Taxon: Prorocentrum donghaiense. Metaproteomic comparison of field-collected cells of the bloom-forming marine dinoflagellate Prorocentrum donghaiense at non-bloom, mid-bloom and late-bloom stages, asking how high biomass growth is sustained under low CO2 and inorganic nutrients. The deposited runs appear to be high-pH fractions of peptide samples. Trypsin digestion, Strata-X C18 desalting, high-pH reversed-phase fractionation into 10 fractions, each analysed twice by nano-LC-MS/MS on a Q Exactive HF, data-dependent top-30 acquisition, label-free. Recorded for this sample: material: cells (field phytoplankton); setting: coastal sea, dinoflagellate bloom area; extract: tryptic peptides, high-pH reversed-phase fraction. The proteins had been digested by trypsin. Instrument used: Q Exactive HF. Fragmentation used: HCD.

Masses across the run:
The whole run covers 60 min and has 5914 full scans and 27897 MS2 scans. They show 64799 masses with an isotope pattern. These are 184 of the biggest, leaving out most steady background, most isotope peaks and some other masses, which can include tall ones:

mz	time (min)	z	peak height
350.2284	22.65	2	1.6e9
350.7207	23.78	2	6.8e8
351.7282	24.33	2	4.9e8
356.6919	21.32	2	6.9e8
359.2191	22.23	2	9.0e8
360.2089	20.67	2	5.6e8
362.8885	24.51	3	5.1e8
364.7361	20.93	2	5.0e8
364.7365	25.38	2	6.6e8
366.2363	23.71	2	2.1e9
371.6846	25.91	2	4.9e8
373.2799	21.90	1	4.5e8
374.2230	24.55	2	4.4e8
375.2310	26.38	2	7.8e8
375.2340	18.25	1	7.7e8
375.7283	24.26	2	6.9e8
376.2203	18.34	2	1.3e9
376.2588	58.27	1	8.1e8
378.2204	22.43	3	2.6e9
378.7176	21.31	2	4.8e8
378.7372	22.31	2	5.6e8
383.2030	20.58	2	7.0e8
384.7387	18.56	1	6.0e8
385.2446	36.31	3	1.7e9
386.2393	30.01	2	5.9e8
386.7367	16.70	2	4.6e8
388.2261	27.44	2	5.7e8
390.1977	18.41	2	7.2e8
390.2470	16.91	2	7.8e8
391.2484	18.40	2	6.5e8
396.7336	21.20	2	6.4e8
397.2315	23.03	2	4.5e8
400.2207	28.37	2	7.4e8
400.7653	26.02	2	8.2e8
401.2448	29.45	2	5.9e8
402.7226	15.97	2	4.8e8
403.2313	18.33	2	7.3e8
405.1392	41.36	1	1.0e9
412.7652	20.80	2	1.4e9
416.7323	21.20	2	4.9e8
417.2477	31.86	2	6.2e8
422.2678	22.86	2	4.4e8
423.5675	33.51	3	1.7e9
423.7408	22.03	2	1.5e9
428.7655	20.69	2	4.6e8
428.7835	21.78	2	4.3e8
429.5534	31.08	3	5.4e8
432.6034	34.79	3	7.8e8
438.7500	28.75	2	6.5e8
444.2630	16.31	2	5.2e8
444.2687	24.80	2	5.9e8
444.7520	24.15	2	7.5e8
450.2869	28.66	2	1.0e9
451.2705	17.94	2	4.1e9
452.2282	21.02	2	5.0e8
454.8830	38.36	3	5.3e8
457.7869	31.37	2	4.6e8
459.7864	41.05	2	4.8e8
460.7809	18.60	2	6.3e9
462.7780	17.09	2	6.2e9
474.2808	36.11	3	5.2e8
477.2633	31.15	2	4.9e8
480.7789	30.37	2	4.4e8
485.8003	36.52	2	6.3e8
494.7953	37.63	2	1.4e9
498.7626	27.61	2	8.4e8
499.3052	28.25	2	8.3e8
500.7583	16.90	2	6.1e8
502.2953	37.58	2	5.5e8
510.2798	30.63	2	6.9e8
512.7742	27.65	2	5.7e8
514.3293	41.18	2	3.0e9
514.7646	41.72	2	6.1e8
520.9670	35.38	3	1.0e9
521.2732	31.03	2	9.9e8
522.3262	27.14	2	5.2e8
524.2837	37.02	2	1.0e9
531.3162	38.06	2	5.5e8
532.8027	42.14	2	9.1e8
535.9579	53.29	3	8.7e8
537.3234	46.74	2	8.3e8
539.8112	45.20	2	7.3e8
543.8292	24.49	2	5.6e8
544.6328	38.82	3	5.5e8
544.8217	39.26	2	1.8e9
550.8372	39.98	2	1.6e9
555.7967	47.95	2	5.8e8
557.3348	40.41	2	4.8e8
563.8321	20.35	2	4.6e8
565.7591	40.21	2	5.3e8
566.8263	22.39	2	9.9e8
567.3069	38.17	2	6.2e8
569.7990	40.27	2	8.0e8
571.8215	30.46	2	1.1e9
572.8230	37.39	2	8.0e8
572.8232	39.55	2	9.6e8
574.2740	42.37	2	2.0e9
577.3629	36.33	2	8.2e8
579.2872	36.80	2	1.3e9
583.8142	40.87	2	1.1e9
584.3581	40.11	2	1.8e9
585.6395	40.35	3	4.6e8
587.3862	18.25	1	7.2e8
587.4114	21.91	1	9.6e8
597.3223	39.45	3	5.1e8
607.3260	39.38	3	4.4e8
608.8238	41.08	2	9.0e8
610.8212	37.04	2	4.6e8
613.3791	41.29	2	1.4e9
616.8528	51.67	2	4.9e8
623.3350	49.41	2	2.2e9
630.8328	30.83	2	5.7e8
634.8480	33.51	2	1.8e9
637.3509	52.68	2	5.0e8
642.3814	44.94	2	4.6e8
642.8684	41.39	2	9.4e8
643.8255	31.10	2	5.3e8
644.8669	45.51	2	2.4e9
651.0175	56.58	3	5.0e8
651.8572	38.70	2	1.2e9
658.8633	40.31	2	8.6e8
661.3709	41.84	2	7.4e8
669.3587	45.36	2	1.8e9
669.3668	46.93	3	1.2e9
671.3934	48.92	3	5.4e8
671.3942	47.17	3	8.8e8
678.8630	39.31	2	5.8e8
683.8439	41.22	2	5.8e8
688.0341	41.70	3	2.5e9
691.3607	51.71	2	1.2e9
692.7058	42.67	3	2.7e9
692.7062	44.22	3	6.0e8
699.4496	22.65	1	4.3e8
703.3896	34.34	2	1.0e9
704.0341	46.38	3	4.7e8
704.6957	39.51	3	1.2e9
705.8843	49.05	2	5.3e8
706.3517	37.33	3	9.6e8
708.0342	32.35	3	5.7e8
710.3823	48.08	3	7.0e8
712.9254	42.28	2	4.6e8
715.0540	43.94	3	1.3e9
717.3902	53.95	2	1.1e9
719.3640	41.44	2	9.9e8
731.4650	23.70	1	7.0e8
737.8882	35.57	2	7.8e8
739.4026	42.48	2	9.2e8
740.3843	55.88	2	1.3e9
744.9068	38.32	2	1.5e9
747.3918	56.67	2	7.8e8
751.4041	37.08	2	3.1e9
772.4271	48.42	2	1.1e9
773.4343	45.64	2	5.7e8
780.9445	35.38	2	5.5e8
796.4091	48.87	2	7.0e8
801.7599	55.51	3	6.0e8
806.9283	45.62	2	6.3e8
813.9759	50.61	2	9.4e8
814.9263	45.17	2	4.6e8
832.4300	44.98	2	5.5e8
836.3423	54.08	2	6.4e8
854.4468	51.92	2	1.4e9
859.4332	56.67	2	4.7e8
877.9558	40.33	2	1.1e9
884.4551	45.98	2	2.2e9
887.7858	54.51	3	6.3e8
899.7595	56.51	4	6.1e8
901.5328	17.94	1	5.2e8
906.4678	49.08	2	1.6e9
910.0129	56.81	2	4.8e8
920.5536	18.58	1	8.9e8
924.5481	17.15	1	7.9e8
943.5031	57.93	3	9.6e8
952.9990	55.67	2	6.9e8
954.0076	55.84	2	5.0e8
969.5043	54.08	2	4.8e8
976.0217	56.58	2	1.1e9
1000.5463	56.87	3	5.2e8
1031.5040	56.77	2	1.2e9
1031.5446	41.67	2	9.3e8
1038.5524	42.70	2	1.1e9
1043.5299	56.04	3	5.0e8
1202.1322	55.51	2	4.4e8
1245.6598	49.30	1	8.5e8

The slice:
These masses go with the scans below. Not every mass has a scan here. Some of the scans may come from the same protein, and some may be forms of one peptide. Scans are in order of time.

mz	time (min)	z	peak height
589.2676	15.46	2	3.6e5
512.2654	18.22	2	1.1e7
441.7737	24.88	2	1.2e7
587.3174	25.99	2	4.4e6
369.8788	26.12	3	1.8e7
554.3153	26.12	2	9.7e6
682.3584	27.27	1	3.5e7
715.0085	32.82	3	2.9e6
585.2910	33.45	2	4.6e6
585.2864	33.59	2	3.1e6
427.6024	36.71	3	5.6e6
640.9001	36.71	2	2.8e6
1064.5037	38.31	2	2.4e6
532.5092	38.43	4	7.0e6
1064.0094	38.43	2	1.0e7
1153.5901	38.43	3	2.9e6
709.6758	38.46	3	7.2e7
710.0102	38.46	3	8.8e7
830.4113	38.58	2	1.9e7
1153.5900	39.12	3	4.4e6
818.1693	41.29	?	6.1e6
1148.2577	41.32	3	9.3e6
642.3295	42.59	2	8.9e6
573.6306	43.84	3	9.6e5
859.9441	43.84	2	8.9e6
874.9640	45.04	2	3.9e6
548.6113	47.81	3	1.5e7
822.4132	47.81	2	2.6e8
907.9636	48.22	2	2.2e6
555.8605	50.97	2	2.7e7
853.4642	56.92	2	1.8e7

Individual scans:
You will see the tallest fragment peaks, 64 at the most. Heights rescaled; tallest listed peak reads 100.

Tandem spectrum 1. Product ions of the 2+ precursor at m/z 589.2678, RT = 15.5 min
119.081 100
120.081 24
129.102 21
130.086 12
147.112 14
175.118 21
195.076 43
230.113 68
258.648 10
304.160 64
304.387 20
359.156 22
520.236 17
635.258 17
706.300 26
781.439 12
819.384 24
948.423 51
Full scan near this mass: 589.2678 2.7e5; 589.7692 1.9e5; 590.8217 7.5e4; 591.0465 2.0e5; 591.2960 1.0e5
Marked peaks: 175.12: y1, 304.16: y2, 520.24: y4, 635.26: y5, 706.30: y6, 819.38: y7, 948.42: y8, 230.11: b2, 359.16: b3
Call: TQELADTDER (99%)

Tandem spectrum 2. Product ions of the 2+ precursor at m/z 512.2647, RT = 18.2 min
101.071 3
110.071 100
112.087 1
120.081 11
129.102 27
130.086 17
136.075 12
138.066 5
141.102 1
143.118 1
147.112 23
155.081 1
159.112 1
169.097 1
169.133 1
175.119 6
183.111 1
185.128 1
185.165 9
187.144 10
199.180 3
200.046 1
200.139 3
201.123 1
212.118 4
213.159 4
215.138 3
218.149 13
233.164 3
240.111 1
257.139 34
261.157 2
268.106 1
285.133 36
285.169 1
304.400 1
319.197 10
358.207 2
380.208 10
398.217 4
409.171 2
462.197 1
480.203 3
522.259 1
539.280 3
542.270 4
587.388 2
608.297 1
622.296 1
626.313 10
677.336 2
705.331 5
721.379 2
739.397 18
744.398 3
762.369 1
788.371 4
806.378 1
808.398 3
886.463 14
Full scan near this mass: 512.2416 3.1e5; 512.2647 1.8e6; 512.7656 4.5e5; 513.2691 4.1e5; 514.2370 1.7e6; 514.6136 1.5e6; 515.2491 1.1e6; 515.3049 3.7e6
Marked peaks: 147.11: y1, 218.15: y2, 319.20: y3, 539.28: y5, 626.31: y6, 739.40: y7, 886.46: y8, 285.13: b2, 398.22: b3, 542.27: b5, 705.33: b6, 806.38: b7, 129.10: y1-H2O, 130.09: y1-NH3, 200.14: y2-H2O, 201.12: y2-NH3, 522.26: y5-NH3, 608.30: y6-H2O, 721.38: y7-H2O, 380.21: b3-H2O, 788.37: b7-H2O, 257.14: a2, 677.34: a6, 233.16: internal-FI-CO, 261.16: internal-FI, 409.17: internal-SGYT, 110.07: immonium H, 120.08: immonium F, 136.08: immonium Y
Call: HFISGYTAK (99%)

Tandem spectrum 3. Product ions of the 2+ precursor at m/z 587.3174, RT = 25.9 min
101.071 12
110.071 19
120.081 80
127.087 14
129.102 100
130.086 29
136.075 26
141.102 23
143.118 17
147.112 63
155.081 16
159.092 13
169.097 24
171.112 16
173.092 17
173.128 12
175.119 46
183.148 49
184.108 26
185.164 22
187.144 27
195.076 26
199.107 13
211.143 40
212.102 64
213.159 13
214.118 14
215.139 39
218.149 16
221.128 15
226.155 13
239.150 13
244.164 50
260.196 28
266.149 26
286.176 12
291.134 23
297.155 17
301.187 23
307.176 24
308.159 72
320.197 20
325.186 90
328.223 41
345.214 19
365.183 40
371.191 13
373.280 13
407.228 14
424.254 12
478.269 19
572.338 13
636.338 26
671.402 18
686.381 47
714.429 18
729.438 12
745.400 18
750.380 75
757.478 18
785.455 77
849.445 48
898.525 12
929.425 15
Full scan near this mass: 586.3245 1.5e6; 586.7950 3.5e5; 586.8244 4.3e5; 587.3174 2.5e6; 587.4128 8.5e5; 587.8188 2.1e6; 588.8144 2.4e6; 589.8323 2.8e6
Marked peaks: 147.11: y1, 218.15: y2, 365.18: y3, 478.27: y4, 636.34: y6, 750.38: y7, 849.45: y8, 212.10: b2, 325.19: b3, 424.25: b4, 129.10: y1-H2O, 130.09: y1-NH3, 301.19: y3-CH4SO, 572.34: y6-CH4SO, 686.38: y7-CH4SO, 195.08: b2-NH3, 307.18: b3-H2O, 308.16: b3-NH3, 407.23: b4-NH3, 184.11: a2
Call: NPLVNSAIM(+15.99)AK (99%)

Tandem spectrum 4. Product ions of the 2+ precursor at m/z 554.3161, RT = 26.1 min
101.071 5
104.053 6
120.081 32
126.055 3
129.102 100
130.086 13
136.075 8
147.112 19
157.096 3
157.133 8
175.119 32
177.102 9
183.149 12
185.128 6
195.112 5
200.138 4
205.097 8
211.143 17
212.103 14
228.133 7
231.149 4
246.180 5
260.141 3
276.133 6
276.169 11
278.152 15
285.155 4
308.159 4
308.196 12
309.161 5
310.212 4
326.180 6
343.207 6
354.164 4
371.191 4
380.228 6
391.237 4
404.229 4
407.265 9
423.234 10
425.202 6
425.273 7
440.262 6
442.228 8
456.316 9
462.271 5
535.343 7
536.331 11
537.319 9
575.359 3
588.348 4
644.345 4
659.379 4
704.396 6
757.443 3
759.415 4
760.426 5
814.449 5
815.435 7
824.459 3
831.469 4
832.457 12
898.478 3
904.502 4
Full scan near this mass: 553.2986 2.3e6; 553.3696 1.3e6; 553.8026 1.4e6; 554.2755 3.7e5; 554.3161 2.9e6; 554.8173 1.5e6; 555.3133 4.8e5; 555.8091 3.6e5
Marked peaks: 147.11: y1, 278.15: y2, 391.24: y3, 462.27: y4, 575.36: y5, 704.40: y6, 832.46: y7, 276.17: b2, 404.23: b3, 129.10: y1-H2O, 130.09: y1-NH3, 260.14: y2-H2O, 814.45: y7-H2O, 815.44: y7-NH3, 371.19: internal-QEI, 442.23: internal-QEIA, 101.07: immonium Q, 104.05: immonium M, 120.08: immonium F
Call: FKQEIAIMK (99%)

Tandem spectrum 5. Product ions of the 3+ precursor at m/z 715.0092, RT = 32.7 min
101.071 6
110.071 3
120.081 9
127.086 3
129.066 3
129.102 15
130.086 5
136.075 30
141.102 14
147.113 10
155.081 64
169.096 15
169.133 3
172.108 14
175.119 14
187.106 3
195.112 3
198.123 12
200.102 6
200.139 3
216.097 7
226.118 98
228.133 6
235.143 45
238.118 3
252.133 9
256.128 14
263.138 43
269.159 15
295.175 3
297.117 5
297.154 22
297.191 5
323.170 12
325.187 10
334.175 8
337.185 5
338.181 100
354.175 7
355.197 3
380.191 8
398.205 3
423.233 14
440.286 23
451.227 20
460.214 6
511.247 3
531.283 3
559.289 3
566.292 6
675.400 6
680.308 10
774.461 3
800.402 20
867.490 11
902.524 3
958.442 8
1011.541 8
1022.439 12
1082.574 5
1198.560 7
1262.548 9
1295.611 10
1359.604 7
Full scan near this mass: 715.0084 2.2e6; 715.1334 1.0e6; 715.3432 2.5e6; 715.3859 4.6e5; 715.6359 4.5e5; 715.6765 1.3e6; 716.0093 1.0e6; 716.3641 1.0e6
Marked peaks: 175.12: y1, 338.18: y2, 566.29: y4, 800.40: y6, 1262.55: y10, 1359.60: y11, 680.31: y11^2+, 263.14: b2, 334.18: b3, 559.29: b6, 1198.56: y10-CH4SO, 1295.61: y11-CH4SO, 235.14: a2, 226.12: internal-APG, 297.15: internal-APGA, 323.17: internal-PGAP, 380.19: internal-PGAPG, 451.23: internal-PGAPGA, 110.07: immonium H, 136.08: immonium Y
Call: VYAPGAPGAPPMSM(+15.99)PHLDYR (60%) or VYAPGAPGAPPM(+15.99)SMPHLDYR (30%)
The fragments leave the site open.

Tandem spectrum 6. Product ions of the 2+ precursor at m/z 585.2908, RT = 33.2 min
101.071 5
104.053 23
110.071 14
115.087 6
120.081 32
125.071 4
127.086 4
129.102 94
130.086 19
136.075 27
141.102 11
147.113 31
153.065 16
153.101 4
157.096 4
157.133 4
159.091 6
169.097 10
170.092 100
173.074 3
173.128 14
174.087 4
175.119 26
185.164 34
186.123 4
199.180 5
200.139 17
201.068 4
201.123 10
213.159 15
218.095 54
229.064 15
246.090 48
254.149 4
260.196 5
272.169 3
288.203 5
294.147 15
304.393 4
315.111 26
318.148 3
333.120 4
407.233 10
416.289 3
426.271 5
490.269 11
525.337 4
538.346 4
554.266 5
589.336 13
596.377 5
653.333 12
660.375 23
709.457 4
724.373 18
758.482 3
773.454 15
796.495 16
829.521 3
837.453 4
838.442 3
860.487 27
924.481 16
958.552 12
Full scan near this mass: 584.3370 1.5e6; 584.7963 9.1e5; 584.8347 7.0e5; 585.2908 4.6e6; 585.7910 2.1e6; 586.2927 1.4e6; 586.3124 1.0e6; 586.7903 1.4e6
Marked peaks: 147.11: y1, 294.15: y2, 407.23: y3, 554.27: y4, 653.33: y5, 724.37: y6, 837.45: y7, 924.48: y8, 246.09: b2, 333.12: b3, 129.10: y1-H2O, 130.09: y1-NH3, 490.27: y4-CH4SO, 589.34: y5-CH4SO, 660.38: y6-CH4SO, 773.45: y7-CH4SO, 860.49: y8-CH4SO, 229.06: b2-NH3, 315.11: b3-H2O, 218.10: a2, 318.15: internal-AVM(+15.99), 104.05: immonium M
Call: NMSLAVM(+15.99)LM(+15.99)K (99%)

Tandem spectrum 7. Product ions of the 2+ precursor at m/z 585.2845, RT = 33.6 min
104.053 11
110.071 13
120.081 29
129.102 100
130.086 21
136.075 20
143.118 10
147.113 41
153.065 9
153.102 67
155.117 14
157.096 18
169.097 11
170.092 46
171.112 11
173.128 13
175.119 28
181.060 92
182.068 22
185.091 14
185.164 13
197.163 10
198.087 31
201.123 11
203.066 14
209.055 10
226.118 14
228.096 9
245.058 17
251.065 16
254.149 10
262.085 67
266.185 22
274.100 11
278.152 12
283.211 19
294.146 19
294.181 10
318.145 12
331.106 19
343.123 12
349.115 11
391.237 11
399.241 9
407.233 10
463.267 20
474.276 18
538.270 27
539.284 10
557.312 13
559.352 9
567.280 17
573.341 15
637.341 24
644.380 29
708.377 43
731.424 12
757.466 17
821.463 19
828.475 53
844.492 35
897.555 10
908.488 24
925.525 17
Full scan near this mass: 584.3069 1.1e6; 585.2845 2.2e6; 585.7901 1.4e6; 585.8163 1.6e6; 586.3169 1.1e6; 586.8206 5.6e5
Marked peaks: 147.11: y1, 278.15: y2, 391.24: y3, 538.27: y4, 637.34: y5, 708.38: y6, 821.46: y7, 908.49: y8, 262.09: b2, 349.12: b3, 129.10: y1-H2O, 130.09: y1-NH3, 474.28: y4-CH4SO, 573.34: y5-CH4SO, 644.38: y6-CH4SO, 757.47: y7-CH4SO, 844.49: y8-CH4SO, 198.09: b2-CH4SO, 245.06: b2-NH3, 331.11: b3-H2O, 318.15: internal-AVM(+15.99), 104.05: immonium M
Call: NM(+15.99)SLAVM(+15.99)LMK (55%) or NM(+15.99)SLAVMLM(+15.99)K (35%)
The fragments leave the site open.

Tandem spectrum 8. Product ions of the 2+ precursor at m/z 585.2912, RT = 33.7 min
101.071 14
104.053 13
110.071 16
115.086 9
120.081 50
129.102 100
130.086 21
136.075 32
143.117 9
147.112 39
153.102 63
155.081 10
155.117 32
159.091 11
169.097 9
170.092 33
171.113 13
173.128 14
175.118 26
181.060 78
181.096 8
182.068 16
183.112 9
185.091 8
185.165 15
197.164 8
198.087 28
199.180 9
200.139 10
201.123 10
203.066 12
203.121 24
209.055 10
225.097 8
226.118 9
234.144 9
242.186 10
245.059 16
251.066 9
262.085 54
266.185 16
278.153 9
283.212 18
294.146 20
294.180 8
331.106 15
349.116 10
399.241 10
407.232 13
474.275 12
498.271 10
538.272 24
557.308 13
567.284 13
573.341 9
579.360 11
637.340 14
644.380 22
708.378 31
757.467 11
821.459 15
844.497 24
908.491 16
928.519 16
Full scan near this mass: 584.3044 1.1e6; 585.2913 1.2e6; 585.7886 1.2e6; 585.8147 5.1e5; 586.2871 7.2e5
The same precursor as scan 6. A modification may sit on another residue here, which would move the fragments between the two sites. Recurring here: that scan's y1, y2 and y3.
Marked peaks: 147.11: y1, 294.15: y2, 407.23: y3, 538.27: y4, 637.34: y5, 708.38: y6, 821.46: y7, 908.49: y8, 262.09: b2, 349.12: b3, 129.10: y1-H2O, 130.09: y1-NH3, 474.28: y4-CH4SO, 573.34: y5-CH4SO, 644.38: y6-CH4SO, 757.47: y7-CH4SO, 844.50: y8-CH4SO, 198.09: b2-CH4SO, 245.06: b2-NH3, 331.11: b3-H2O, 104.05: immonium M
Call: NM(+15.99)SLAVMLM(+15.99)K (90%) or NM(+15.99)SLAVM(+15.99)LMK (5%)
The fragments leave the site open.

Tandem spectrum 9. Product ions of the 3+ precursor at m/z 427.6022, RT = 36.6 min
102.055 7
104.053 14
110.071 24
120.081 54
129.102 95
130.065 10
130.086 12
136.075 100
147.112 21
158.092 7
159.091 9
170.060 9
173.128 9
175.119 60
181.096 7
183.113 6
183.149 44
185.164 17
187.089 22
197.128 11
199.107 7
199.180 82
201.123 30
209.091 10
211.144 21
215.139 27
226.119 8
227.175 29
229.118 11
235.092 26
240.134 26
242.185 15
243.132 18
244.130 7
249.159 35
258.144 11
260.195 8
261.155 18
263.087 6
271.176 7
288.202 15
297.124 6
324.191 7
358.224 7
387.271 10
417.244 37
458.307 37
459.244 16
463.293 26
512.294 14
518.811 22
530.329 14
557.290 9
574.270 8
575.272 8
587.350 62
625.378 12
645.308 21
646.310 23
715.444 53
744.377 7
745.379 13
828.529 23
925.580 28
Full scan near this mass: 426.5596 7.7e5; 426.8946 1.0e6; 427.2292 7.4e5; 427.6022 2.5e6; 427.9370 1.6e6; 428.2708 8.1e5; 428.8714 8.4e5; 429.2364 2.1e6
Marked peaks: 175.12: y1, 288.20: y2, 387.27: y3, 458.31: y4, 587.35: y5, 715.44: y6, 358.22: y6^2+, 828.53: y7, 925.58: y8, 463.29: y8^2+, 227.18: b2, 158.09: y1-NH3, 271.18: y2-NH3, 518.81: y9-H2O^2+, 199.18: a2, 102.06: immonium E
Call: ILEPLKEAVLR (99%)

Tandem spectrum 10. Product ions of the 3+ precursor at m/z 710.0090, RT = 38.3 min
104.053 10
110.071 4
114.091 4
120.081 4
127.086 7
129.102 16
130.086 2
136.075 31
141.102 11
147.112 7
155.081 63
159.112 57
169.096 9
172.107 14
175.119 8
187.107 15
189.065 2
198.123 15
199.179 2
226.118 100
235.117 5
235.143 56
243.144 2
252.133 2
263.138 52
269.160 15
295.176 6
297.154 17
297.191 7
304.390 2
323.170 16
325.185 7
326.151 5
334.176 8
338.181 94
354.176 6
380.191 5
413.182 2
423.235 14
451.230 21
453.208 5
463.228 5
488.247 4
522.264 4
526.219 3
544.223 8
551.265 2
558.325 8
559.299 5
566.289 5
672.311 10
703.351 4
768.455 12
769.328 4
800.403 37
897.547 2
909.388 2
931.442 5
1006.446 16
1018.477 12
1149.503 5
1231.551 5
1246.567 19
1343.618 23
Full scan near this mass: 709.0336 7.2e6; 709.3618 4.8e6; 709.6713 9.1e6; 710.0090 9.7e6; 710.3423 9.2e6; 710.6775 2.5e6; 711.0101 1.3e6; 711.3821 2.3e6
Marked peaks: 175.12: y1, 338.18: y2, 453.21: y3, 566.29: y4, 703.35: y5, 800.40: y6, 931.44: y7, 1018.48: y8, 1149.50: y9, 1246.57: y10, 1343.62: y11, 672.31: y11^2+, 263.14: b2, 334.18: b3, 488.25: b5, 235.14: a2, 127.09: internal-PG-CO, 141.10: internal-AP-CO, 155.08: internal-PG, 169.10: internal-AP, 226.12: internal-APG, 235.12: internal-PH, 297.15: internal-APGA, 323.17: internal-PGAP, 326.15: internal-PPM, 380.19: internal-PGAPG, 413.18: internal-PPMS, 451.23: internal-PGAPGA, 463.23: internal-PHLD, 544.22: internal-PPMSM, 551.27: internal-PGAPPM, 104.05: immonium M, 110.07: immonium H, 136.08: immonium Y
Call: VYAPGAPGAPPMSMPHLDYR at M+1 (99%)

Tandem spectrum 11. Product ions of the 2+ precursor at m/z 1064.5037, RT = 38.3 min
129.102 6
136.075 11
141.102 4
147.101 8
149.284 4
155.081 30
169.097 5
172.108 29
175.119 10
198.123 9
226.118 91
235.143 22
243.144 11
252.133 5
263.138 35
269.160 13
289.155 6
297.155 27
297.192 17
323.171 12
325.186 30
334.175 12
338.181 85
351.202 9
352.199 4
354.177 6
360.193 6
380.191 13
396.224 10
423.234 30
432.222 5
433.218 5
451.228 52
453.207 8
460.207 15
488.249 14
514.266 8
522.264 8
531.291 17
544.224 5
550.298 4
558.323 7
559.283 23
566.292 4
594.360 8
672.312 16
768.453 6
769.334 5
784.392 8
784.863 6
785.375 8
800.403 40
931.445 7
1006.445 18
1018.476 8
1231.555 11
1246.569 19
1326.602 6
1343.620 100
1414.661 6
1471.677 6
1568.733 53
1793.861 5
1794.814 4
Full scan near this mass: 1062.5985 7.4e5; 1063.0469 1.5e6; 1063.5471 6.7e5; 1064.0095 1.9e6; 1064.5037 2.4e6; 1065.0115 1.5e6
Marked peaks: 175.12: y1, 338.18: y2, 453.21: y3, 566.29: y4, 800.40: y6, 931.45: y7, 1018.48: y8, 1246.57: y10, 1343.62: y11, 672.31: y11^2+, 1414.66: y12, 1471.68: y13, 1568.73: y14, 784.86: y14^2+, 263.14: b2, 334.18: b3, 488.25: b5, 559.28: b6, 784.39: b9, 1326.60: y11-NH3, 235.14: a2, 531.29: a6, 141.10: internal-AP-CO, 155.08: internal-PG, 169.10: internal-AP, 226.12: internal-APG, 297.16: internal-APGA, 323.17: internal-PGAP, 380.19: internal-PGAPG, 451.23: internal-PGAPGA, 544.22: internal-PPMSM, 136.08: immonium Y
Call: VYAPGAPGAPPMSMPHLDYR at M+1 (90%)

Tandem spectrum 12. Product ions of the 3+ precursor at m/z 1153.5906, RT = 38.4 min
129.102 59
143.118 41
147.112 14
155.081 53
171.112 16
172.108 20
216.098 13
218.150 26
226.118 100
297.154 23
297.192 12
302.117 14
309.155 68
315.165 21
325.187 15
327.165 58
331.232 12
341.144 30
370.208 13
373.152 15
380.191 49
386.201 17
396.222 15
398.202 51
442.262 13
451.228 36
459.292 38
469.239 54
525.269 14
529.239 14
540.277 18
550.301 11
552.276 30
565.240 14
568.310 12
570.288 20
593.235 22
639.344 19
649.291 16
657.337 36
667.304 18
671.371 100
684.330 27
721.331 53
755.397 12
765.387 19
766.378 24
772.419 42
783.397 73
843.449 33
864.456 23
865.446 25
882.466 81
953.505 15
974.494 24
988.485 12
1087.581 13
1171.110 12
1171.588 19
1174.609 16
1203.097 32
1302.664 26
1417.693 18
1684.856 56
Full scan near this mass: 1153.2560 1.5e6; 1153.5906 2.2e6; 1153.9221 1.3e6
Marked peaks: 147.11: y1, 218.15: y2, 331.23: y3, 459.29: y4, 671.37: y6, 772.42: y7, 843.45: y8, 974.49: y9, 1087.58: y10, 1174.61: y11, 1302.66: y12, 1417.69: y13, 155.08: b2, 226.12: b3, 327.17: b4, 398.20: b5, 469.24: b6, 570.29: b7, 684.33: b8, 783.40: b9, 129.10: y1-H2O, 442.26: y4-NH3, 755.40: y7-NH3, 309.16: b4-H2O, 380.19: b5-H2O, 451.23: b6-H2O, 552.28: b7-H2O, 667.30: b8-NH3, 765.39: b9-H2O, 766.38: b9-NH3, 370.21: a5, 216.10: internal-TN, 297.15: internal-TNV-H2O, 302.12: internal-PGM(+15.99), 315.17: internal-TNV, 341.14: internal-PDQ, 373.15: internal-PGM(+15.99)A, 386.20: internal-ATNV, 525.27: internal-PDQIA, 593.24: internal-PGM(+15.99)AGY
Call: PGATAATNVLPGM(+15.99)AGYKAGPTVDQSLMATPDQIAK (50%) or PGATAATNLVPGM(+15.99)AGYKAGPTVDQSLMATPDQIAK (10%) or PGATAATNLVP(+15.99)GMAGYKAGPTVDQSLMATPDQIAK (10%)

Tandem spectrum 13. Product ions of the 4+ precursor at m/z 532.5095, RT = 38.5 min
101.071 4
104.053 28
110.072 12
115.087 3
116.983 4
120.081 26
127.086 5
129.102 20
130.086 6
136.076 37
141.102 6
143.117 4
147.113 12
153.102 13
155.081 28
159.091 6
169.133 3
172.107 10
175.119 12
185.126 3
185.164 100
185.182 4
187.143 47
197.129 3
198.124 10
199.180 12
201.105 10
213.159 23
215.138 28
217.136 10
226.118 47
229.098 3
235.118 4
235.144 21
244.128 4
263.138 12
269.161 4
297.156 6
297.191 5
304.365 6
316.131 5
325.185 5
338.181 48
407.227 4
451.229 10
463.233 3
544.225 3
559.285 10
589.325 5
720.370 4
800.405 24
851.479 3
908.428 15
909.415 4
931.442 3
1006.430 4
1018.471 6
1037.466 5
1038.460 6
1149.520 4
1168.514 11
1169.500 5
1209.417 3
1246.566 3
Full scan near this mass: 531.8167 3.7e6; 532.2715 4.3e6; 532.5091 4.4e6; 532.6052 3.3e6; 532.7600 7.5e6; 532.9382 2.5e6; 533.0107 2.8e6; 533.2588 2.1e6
Marked peaks: 175.12: y1, 338.18: y2, 235.12: y5^3+, 800.41: y6, 931.44: y7, 1018.47: y8, 1149.52: y9, 1246.57: y10, 263.14: b2, 559.29: b6, 235.14: a2, 226.12: internal-APG, 297.16: internal-APGA, 316.13: internal-PMS, 451.23: internal-PGAPGA, 544.23: internal-PPMSM, 104.05: immonium M, 110.07: immonium H, 136.08: immonium Y
Call: VYAPGAPGAPPMSMPHLDYR (99%)

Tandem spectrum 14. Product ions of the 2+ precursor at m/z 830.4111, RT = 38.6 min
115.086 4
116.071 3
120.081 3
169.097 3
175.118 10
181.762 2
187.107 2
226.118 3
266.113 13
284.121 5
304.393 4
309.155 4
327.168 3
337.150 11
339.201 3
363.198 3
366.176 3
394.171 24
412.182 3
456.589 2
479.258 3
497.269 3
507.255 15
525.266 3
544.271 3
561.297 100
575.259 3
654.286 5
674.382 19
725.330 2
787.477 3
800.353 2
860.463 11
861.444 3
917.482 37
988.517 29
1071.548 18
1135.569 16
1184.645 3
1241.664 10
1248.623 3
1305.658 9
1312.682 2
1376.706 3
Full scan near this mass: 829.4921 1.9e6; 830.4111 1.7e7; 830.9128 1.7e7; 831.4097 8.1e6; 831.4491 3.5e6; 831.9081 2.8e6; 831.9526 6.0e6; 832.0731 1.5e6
Marked peaks: 175.12: y1, 363.20: y3, 561.30: y5, 674.38: y6, 860.46: y7, 917.48: y8, 988.52: y9, 1305.66: y12, 1376.71: y13, 284.12: b3, 412.18: b5, 525.27: b6, 800.35: b9, 544.27: y5-NH3, 1184.65: y11-CH4SO, 1241.66: y12-CH4SO, 266.11: b3-H2O, 337.15: b4-H2O, 394.17: b5-H2O, 507.26: b6-H2O, 654.29: b7-H2O, 725.33: b8-H2O, 497.27: a6, 169.10: internal-PA, 226.12: internal-GPA, 339.20: internal-PAGL
Call: EGPAGLM(+15.99)AGWIPTSTR (99%)

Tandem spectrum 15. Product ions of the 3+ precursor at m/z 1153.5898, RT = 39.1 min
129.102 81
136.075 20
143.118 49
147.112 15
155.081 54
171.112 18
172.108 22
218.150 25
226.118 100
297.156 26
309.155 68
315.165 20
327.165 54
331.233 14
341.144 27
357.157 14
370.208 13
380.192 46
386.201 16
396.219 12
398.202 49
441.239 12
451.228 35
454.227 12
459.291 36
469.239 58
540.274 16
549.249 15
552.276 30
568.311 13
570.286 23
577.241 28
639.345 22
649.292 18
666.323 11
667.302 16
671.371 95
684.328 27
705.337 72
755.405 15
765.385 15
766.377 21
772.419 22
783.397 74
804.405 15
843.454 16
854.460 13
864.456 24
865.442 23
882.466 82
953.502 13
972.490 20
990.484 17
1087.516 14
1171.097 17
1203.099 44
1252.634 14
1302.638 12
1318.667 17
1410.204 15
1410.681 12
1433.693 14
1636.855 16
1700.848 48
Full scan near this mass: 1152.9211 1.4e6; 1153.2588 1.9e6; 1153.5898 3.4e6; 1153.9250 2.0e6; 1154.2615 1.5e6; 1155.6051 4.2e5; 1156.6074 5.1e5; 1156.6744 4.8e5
Marked peaks: 147.11: y1, 218.15: y2, 331.23: y3, 459.29: y4, 671.37: y6, 772.42: y7, 843.45: y8, 990.48: y9, 1318.67: y12, 1433.69: y13, 155.08: b2, 226.12: b3, 327.17: b4, 398.20: b5, 469.24: b6, 570.29: b7, 684.33: b8, 783.40: b9, 1252.63: b14, 129.10: y1-H2O, 309.16: b4-H2O, 380.19: b5-H2O, 451.23: b6-H2O, 552.28: b7-H2O, 666.32: b8-H2O, 667.30: b8-NH3, 765.39: b9-H2O, 766.38: b9-NH3, 370.21: a5, 755.41: a9, 297.16: internal-TNV-H2O, 315.17: internal-TNV, 341.14: internal-PDQ, 357.16: internal-PGMA, 386.20: internal-ATNV, 454.23: internal-PDQI, 577.24: internal-PGMAGY, 136.08: immonium Y
Call: PGATAATNVLPGMAGYKAGPTVDQSLM(+15.99)ATPDQIAK (60%) or PGATAATNLVPGMAGYKAGPTVDQSLM(+15.99)ATPDQIAK (15%)
The order of two neighbouring residues is in doubt.

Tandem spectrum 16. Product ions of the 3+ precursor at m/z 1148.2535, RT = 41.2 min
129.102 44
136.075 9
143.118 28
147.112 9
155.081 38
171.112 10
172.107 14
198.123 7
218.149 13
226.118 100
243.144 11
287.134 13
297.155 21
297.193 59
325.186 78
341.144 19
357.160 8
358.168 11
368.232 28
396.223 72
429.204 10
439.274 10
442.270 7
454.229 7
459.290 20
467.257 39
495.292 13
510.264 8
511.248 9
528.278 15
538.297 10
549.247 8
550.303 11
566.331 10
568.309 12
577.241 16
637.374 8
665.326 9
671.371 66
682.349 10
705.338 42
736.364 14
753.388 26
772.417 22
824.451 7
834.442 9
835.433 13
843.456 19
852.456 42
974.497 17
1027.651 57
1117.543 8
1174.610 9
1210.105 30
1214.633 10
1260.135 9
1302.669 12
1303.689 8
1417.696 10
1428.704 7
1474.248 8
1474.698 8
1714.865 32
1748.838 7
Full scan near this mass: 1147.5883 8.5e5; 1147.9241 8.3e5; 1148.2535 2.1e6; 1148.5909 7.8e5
Marked peaks: 147.11: y1, 218.15: y2, 459.29: y4, 671.37: y6, 772.42: y7, 843.46: y8, 974.50: y9, 1174.61: y11, 1302.67: y12, 1417.70: y13, 1714.87: y16, 155.08: b2, 226.12: b3, 129.10: y1-H2O, 1428.70: y28-NH3^2+, 198.12: a3, 287.13: internal-ATN, 341.14: internal-PDQ, 357.16: internal-PGMA, 454.23: internal-PDQI, 577.24: internal-PGMAGY, 136.08: immonium Y
Call: PGATAATNLVPGMAGYKAGPTVDQSLMATPDQIAK (85%)

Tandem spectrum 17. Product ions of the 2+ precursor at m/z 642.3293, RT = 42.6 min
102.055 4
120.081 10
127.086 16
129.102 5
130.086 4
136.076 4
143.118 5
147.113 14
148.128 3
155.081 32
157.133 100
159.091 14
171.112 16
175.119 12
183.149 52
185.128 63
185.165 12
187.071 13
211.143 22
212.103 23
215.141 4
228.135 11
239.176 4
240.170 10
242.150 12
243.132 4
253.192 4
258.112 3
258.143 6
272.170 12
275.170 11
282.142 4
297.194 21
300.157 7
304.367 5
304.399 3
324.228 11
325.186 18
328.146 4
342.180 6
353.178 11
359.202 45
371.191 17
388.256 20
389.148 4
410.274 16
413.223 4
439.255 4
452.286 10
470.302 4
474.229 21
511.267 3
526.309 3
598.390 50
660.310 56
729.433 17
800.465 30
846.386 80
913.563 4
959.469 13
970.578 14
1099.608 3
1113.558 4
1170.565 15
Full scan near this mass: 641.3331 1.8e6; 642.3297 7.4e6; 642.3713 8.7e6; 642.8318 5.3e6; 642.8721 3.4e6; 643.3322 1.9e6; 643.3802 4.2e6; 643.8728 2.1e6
Marked peaks: 175.12: y1, 272.17: y2, 359.20: y3, 474.23: y4, 660.31: y5, 846.39: y6, 959.47: y7, 1170.57: y10, 171.11: b2, 228.14: b3, 325.19: b4, 342.18: y3-NH3, 143.12: a2, 297.19: a4, 212.10: internal-GGP, 159.09: immonium W
Call: LGGPIWWDSPR (99%)

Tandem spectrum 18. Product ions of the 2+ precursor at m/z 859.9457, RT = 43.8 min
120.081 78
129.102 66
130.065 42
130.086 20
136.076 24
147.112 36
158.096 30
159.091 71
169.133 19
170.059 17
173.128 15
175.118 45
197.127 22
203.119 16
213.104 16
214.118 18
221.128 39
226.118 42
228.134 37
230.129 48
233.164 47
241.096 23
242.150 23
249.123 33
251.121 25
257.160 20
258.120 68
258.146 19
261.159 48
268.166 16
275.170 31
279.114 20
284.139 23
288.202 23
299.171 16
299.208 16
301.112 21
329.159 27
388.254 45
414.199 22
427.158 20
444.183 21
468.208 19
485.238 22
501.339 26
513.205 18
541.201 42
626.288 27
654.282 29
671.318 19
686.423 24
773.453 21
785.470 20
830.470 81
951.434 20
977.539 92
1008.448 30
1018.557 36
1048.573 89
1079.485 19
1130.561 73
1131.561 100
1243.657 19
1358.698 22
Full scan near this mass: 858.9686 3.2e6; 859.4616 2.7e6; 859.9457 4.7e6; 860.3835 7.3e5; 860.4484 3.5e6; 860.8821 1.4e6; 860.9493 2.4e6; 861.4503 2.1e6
Marked peaks: 147.11: y1, 275.17: y2, 388.25: y3, 501.34: y4, 686.42: y7, 773.45: y8, 830.47: y9, 977.54: y10, 1048.57: y11, 258.12: b2, 329.16: b3, 444.18: b4, 671.32: b6, 129.10: y1-H2O, 130.09: y1-NH3, 257.16: y2-H2O, 258.15: y2-NH3, 541.20: b5-NH3, 654.28: b6-NH3, 230.13: a2, 228.13: internal-NL, 242.15: internal-LQ, 299.17: internal-NLA, 301.11: internal-ADN, 414.20: internal-ADNL, 120.08: immonium F, 159.09: immonium W
Call: WAADNLAFGSGGALLQK (99%)

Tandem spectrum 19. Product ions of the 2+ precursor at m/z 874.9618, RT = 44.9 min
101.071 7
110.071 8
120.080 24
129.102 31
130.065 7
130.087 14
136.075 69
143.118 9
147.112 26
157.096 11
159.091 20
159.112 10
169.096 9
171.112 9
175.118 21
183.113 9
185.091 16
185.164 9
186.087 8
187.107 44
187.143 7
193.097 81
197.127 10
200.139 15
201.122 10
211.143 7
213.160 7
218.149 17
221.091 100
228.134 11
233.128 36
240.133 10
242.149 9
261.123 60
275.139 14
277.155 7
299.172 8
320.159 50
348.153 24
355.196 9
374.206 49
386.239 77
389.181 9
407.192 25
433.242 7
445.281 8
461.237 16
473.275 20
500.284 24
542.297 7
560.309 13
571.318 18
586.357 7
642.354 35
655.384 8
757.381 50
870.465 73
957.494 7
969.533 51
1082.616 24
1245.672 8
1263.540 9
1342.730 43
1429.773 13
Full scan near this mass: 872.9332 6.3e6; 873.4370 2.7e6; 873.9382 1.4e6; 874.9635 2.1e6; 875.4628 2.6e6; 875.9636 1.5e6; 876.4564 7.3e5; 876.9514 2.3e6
Marked peaks: 147.11: y1, 218.15: y2, 386.24: y4, 500.28: y5, 571.32: y6, 642.35: y7, 757.38: y8, 870.47: y9, 969.53: y10, 1082.62: y11, 1245.67: y12, 1342.73: y13, 1429.77: y14, 221.09: b2, 320.16: b3, 407.19: b4, 129.10: y1-H2O, 130.09: y1-NH3, 200.14: y2-H2O, 201.12: y2-NH3, 389.18: b4-H2O, 193.10: a2, 157.10: internal-SP-CO, 159.11: internal-VS-CO, 169.10: internal-PA, 185.09: internal-SP, 185.16: internal-LV-CO, 186.09: internal-AN, 187.11: internal-VS, 213.16: internal-LV, 233.13: internal-PY-CO, 240.13: internal-PAA, 261.12: internal-PY, 277.16: internal-YL, 348.15: internal-SPY, 374.21: internal-PYL, 461.24: internal-SPYL, 473.28: internal-PYLV, 586.36: internal-PYLVL, 136.08: immonium Y
Call: GYVSPYLVLDAANPAAK (99%)

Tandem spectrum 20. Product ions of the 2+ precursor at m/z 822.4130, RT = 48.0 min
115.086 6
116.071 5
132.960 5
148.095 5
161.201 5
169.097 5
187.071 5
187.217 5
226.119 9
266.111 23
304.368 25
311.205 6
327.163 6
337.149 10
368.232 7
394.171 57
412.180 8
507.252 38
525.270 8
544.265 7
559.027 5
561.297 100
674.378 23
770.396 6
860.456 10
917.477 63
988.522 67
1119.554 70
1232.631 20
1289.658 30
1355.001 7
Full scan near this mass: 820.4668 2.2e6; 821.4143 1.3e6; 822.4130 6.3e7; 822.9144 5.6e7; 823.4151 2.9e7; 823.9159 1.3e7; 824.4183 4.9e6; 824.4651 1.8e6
Against scan 14, the neutral mass is about 16.00 Da lighter. The peaks in common include that scan's b5, y5, y6, y7, y8 and y9. Shifted by that mass: scan 14's y12 to 1289.66.
Marked peaks: 561.30: y5, 674.38: y6, 860.46: y7, 917.48: y8, 988.52: y9, 1119.55: y10, 1232.63: y11, 1289.66: y12, 187.07: b2, 412.18: b5, 544.27: y5-NH3, 266.11: b3-H2O, 337.15: b4-H2O, 394.17: b5-H2O, 507.25: b6-H2O, 169.10: internal-PA, 226.12: internal-GPA
Call: EGPAGLMAGWIPTSTR (99%)

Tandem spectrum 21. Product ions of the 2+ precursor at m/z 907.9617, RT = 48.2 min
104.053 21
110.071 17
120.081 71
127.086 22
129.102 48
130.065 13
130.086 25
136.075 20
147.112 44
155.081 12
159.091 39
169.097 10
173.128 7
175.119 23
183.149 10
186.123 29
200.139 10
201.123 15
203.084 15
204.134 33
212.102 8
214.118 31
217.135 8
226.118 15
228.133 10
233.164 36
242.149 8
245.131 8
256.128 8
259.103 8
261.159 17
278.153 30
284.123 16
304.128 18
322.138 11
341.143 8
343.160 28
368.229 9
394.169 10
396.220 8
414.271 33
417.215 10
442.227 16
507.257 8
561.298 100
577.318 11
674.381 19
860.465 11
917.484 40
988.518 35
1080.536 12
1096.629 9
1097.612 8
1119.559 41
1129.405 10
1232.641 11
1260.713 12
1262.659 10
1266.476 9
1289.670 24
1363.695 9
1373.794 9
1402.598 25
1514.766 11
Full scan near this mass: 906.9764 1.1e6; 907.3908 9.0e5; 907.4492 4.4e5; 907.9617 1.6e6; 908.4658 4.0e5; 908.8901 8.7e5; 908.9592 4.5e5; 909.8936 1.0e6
Marked peaks: 175.12: y1, 561.30: y5, 674.38: y6, 860.47: y7, 917.48: y8, 988.52: y9, 1119.56: y10, 1232.64: y11, 1289.67: y12, 1514.77: y15, 284.12: b2-NH3, 341.14: b3-NH3, 226.12: internal-GPA, 242.15: internal-AGL, 104.05: immonium M, 159.09: immonium W
Call: (+43.01)-KEGPAGLMAGWIPTSTR (35%) or K(+43.01)EGPAGLMAGWIPTSTR (20%)
The fragments leave the site open.

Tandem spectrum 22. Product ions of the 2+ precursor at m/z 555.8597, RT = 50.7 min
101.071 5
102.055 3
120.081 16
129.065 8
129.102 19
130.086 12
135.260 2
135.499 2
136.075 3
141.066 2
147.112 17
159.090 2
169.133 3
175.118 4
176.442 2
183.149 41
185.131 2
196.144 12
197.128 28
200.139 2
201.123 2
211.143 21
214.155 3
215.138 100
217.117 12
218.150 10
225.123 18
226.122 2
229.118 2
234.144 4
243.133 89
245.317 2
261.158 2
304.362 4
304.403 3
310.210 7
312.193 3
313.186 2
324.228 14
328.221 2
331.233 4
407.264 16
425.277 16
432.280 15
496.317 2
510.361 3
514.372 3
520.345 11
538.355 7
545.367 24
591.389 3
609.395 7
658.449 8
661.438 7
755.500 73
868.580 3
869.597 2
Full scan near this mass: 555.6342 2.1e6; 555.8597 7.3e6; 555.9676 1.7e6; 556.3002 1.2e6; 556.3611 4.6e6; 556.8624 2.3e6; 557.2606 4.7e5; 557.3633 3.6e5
Marked peaks: 147.11: y1, 218.15: y2, 331.23: y3, 432.28: y4, 545.37: y5, 658.45: y6, 755.50: y7, 868.58: y8, 243.13: b2, 129.10: y1-H2O, 130.09: y1-NH3, 200.14: y2-H2O, 201.12: y2-NH3, 225.12: b2-H2O, 102.06: a1, 215.14: a2, 328.22: a3, 183.15: internal-IP-CO, 211.14: internal-IP, 324.23: internal-LIP, 425.28: internal-PILT, 538.36: internal-PILTI, 609.40: internal-PILTIA
Call: ELIPILTIAK (50%) or ELIPILTLAK (50%)
The sequence fits with Ile and with Leu.

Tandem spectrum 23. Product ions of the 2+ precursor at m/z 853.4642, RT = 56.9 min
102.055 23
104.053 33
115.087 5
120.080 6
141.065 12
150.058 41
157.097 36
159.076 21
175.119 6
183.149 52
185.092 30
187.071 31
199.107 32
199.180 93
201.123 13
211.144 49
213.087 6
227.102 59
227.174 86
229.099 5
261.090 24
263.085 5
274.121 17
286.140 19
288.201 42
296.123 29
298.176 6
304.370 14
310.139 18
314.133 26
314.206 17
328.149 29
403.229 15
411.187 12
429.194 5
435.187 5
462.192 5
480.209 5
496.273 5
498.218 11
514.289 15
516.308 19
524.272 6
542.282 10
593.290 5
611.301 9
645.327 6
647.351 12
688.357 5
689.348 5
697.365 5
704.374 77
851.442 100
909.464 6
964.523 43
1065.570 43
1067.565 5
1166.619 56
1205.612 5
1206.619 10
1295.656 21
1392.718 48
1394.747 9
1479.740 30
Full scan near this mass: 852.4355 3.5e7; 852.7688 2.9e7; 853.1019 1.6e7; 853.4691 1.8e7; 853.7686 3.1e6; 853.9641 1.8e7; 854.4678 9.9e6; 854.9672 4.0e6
Marked peaks: no ion series assigned
Call: unidentified

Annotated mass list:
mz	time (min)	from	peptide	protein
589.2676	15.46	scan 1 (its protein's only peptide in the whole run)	TQELADTDER	Uncharacterized protein (A0ABN9UUY1) (rests on one peptide)
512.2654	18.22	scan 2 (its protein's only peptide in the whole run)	HFISGYTAK	phosphoenolpyruvate carboxykinase (ATP) (A0ABN9VVU9) (rests on one peptide)
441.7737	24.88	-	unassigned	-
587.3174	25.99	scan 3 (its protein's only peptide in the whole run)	NPLVNSAIM(+15.99)AK	Large ribosomal subunit protein uL4 C-terminal domain-containing protein (A0ABN9TIZ3) (rests on one peptide)
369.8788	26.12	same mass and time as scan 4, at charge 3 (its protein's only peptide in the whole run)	FKQEIAIMK	Non-specific serine/threonine protein kinase (A0ABN9RSU4) (rests on one peptide)
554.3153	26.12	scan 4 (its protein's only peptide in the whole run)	FKQEIAIMK	Non-specific serine/threonine protein kinase (A0ABN9RSU4) (rests on one peptide)
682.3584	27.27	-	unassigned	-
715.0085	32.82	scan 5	VYAPGAPGAPPMSM(+15.99)PHLDYR (site uncertain)	Malate dehydrogenase (quinone) (A0ABN9VLV4)
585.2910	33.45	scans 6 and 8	NMSLAVM(+15.99)LM(+15.99)K	Malate dehydrogenase (quinone) (A0ABN9VLV4)
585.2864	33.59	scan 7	NM(+15.99)SLAVM(+15.99)LMK (site uncertain)	Malate dehydrogenase (quinone) (A0ABN9VLV4)
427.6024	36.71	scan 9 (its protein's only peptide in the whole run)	ILEPLKEAVLR	Clathrin/coatomer adaptor adaptin-like N-terminal domain-containing protein (A0ABN9VZ93) (rests on one peptide)
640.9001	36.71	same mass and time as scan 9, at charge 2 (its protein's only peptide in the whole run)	ILEPLKEAVLR	Clathrin/coatomer adaptor adaptin-like N-terminal domain-containing protein (A0ABN9VZ93) (rests on one peptide)
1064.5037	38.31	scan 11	VYAPGAPGAPPMSMPHLDYR at M+1	Malate dehydrogenase (quinone) (A0ABN9VLV4)
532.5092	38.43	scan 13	VYAPGAPGAPPMSMPHLDYR	Malate dehydrogenase (quinone) (A0ABN9VLV4)
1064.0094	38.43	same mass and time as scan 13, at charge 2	VYAPGAPGAPPMSMPHLDYR	Malate dehydrogenase (quinone) (A0ABN9VLV4)
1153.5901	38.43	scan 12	PGATAATNVLPGM(+15.99)AGYKAGPTVDQSLMATPDQIAK (uncertain)	-
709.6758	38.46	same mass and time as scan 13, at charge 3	VYAPGAPGAPPMSMPHLDYR	Malate dehydrogenase (quinone) (A0ABN9VLV4)
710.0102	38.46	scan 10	VYAPGAPGAPPMSMPHLDYR at M+1	Malate dehydrogenase (quinone) (A0ABN9VLV4)
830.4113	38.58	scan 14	EGPAGLM(+15.99)AGWIPTSTR	Mitochondrial 2-oxoglutarate/malate carrier protein (A0ABN9XIA0)
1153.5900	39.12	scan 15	PGATAATNVLPGMAGYKAGPTVDQSLM(+15.99)ATPDQIAK (uncertain)	-
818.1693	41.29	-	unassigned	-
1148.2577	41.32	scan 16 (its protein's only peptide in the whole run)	PGATAATNLVPGMAGYKAGPTVDQSLMATPDQIAK	K Homology domain-containing protein (A0ABN9XB99) (rests on one peptide)
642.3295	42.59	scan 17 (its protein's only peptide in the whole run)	LGGPIWWDSPR	Uncharacterized protein (A0ABN9YEC2) (rests on one peptide)
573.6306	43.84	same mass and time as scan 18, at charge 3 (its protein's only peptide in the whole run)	WAADNLAFGSGGALLQK	Nicotinamide phosphoribosyltransferase (A0ABN9RUI1) (rests on one peptide)
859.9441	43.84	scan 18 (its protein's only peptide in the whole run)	WAADNLAFGSGGALLQK	Nicotinamide phosphoribosyltransferase (A0ABN9RUI1) (rests on one peptide)
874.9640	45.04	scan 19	GYVSPYLVLDAANPAAK	a variant or close relative of Uncharacterized protein (A0ABN9UD93)
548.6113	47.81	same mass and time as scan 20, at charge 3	EGPAGLMAGWIPTSTR	Mitochondrial 2-oxoglutarate/malate carrier protein (A0ABN9XIA0)
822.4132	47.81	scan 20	EGPAGLMAGWIPTSTR	Mitochondrial 2-oxoglutarate/malate carrier protein (A0ABN9XIA0)
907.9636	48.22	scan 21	(+43.01)-KEGPAGLMAGWIPTSTR (only a guess)	Mitochondrial 2-oxoglutarate/malate carrier protein (A0ABN9XIA0), if the peptide is right
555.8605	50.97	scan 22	ELIPILTIAK (I or L uncertain)	Uncharacterized protein (A0ABN9UD93)
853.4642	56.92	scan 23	unassigned	-

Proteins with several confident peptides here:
- Scans 5, 6, 7, 8, 10, 11 and 13: 2 peptides of Malate dehydrogenase (quinone) (PCOR1329_LOCUS59276, A0ABN9VLV4, Prorocentrum cordatum). These scans cover residues 207-226 and 274-283 of its 383 residues.
- Scans 19 and 22: 2 peptides of Uncharacterized protein (PCOR1329_LOCUS47556, A0ABN9UD93, Prorocentrum cordatum) or of its close relatives.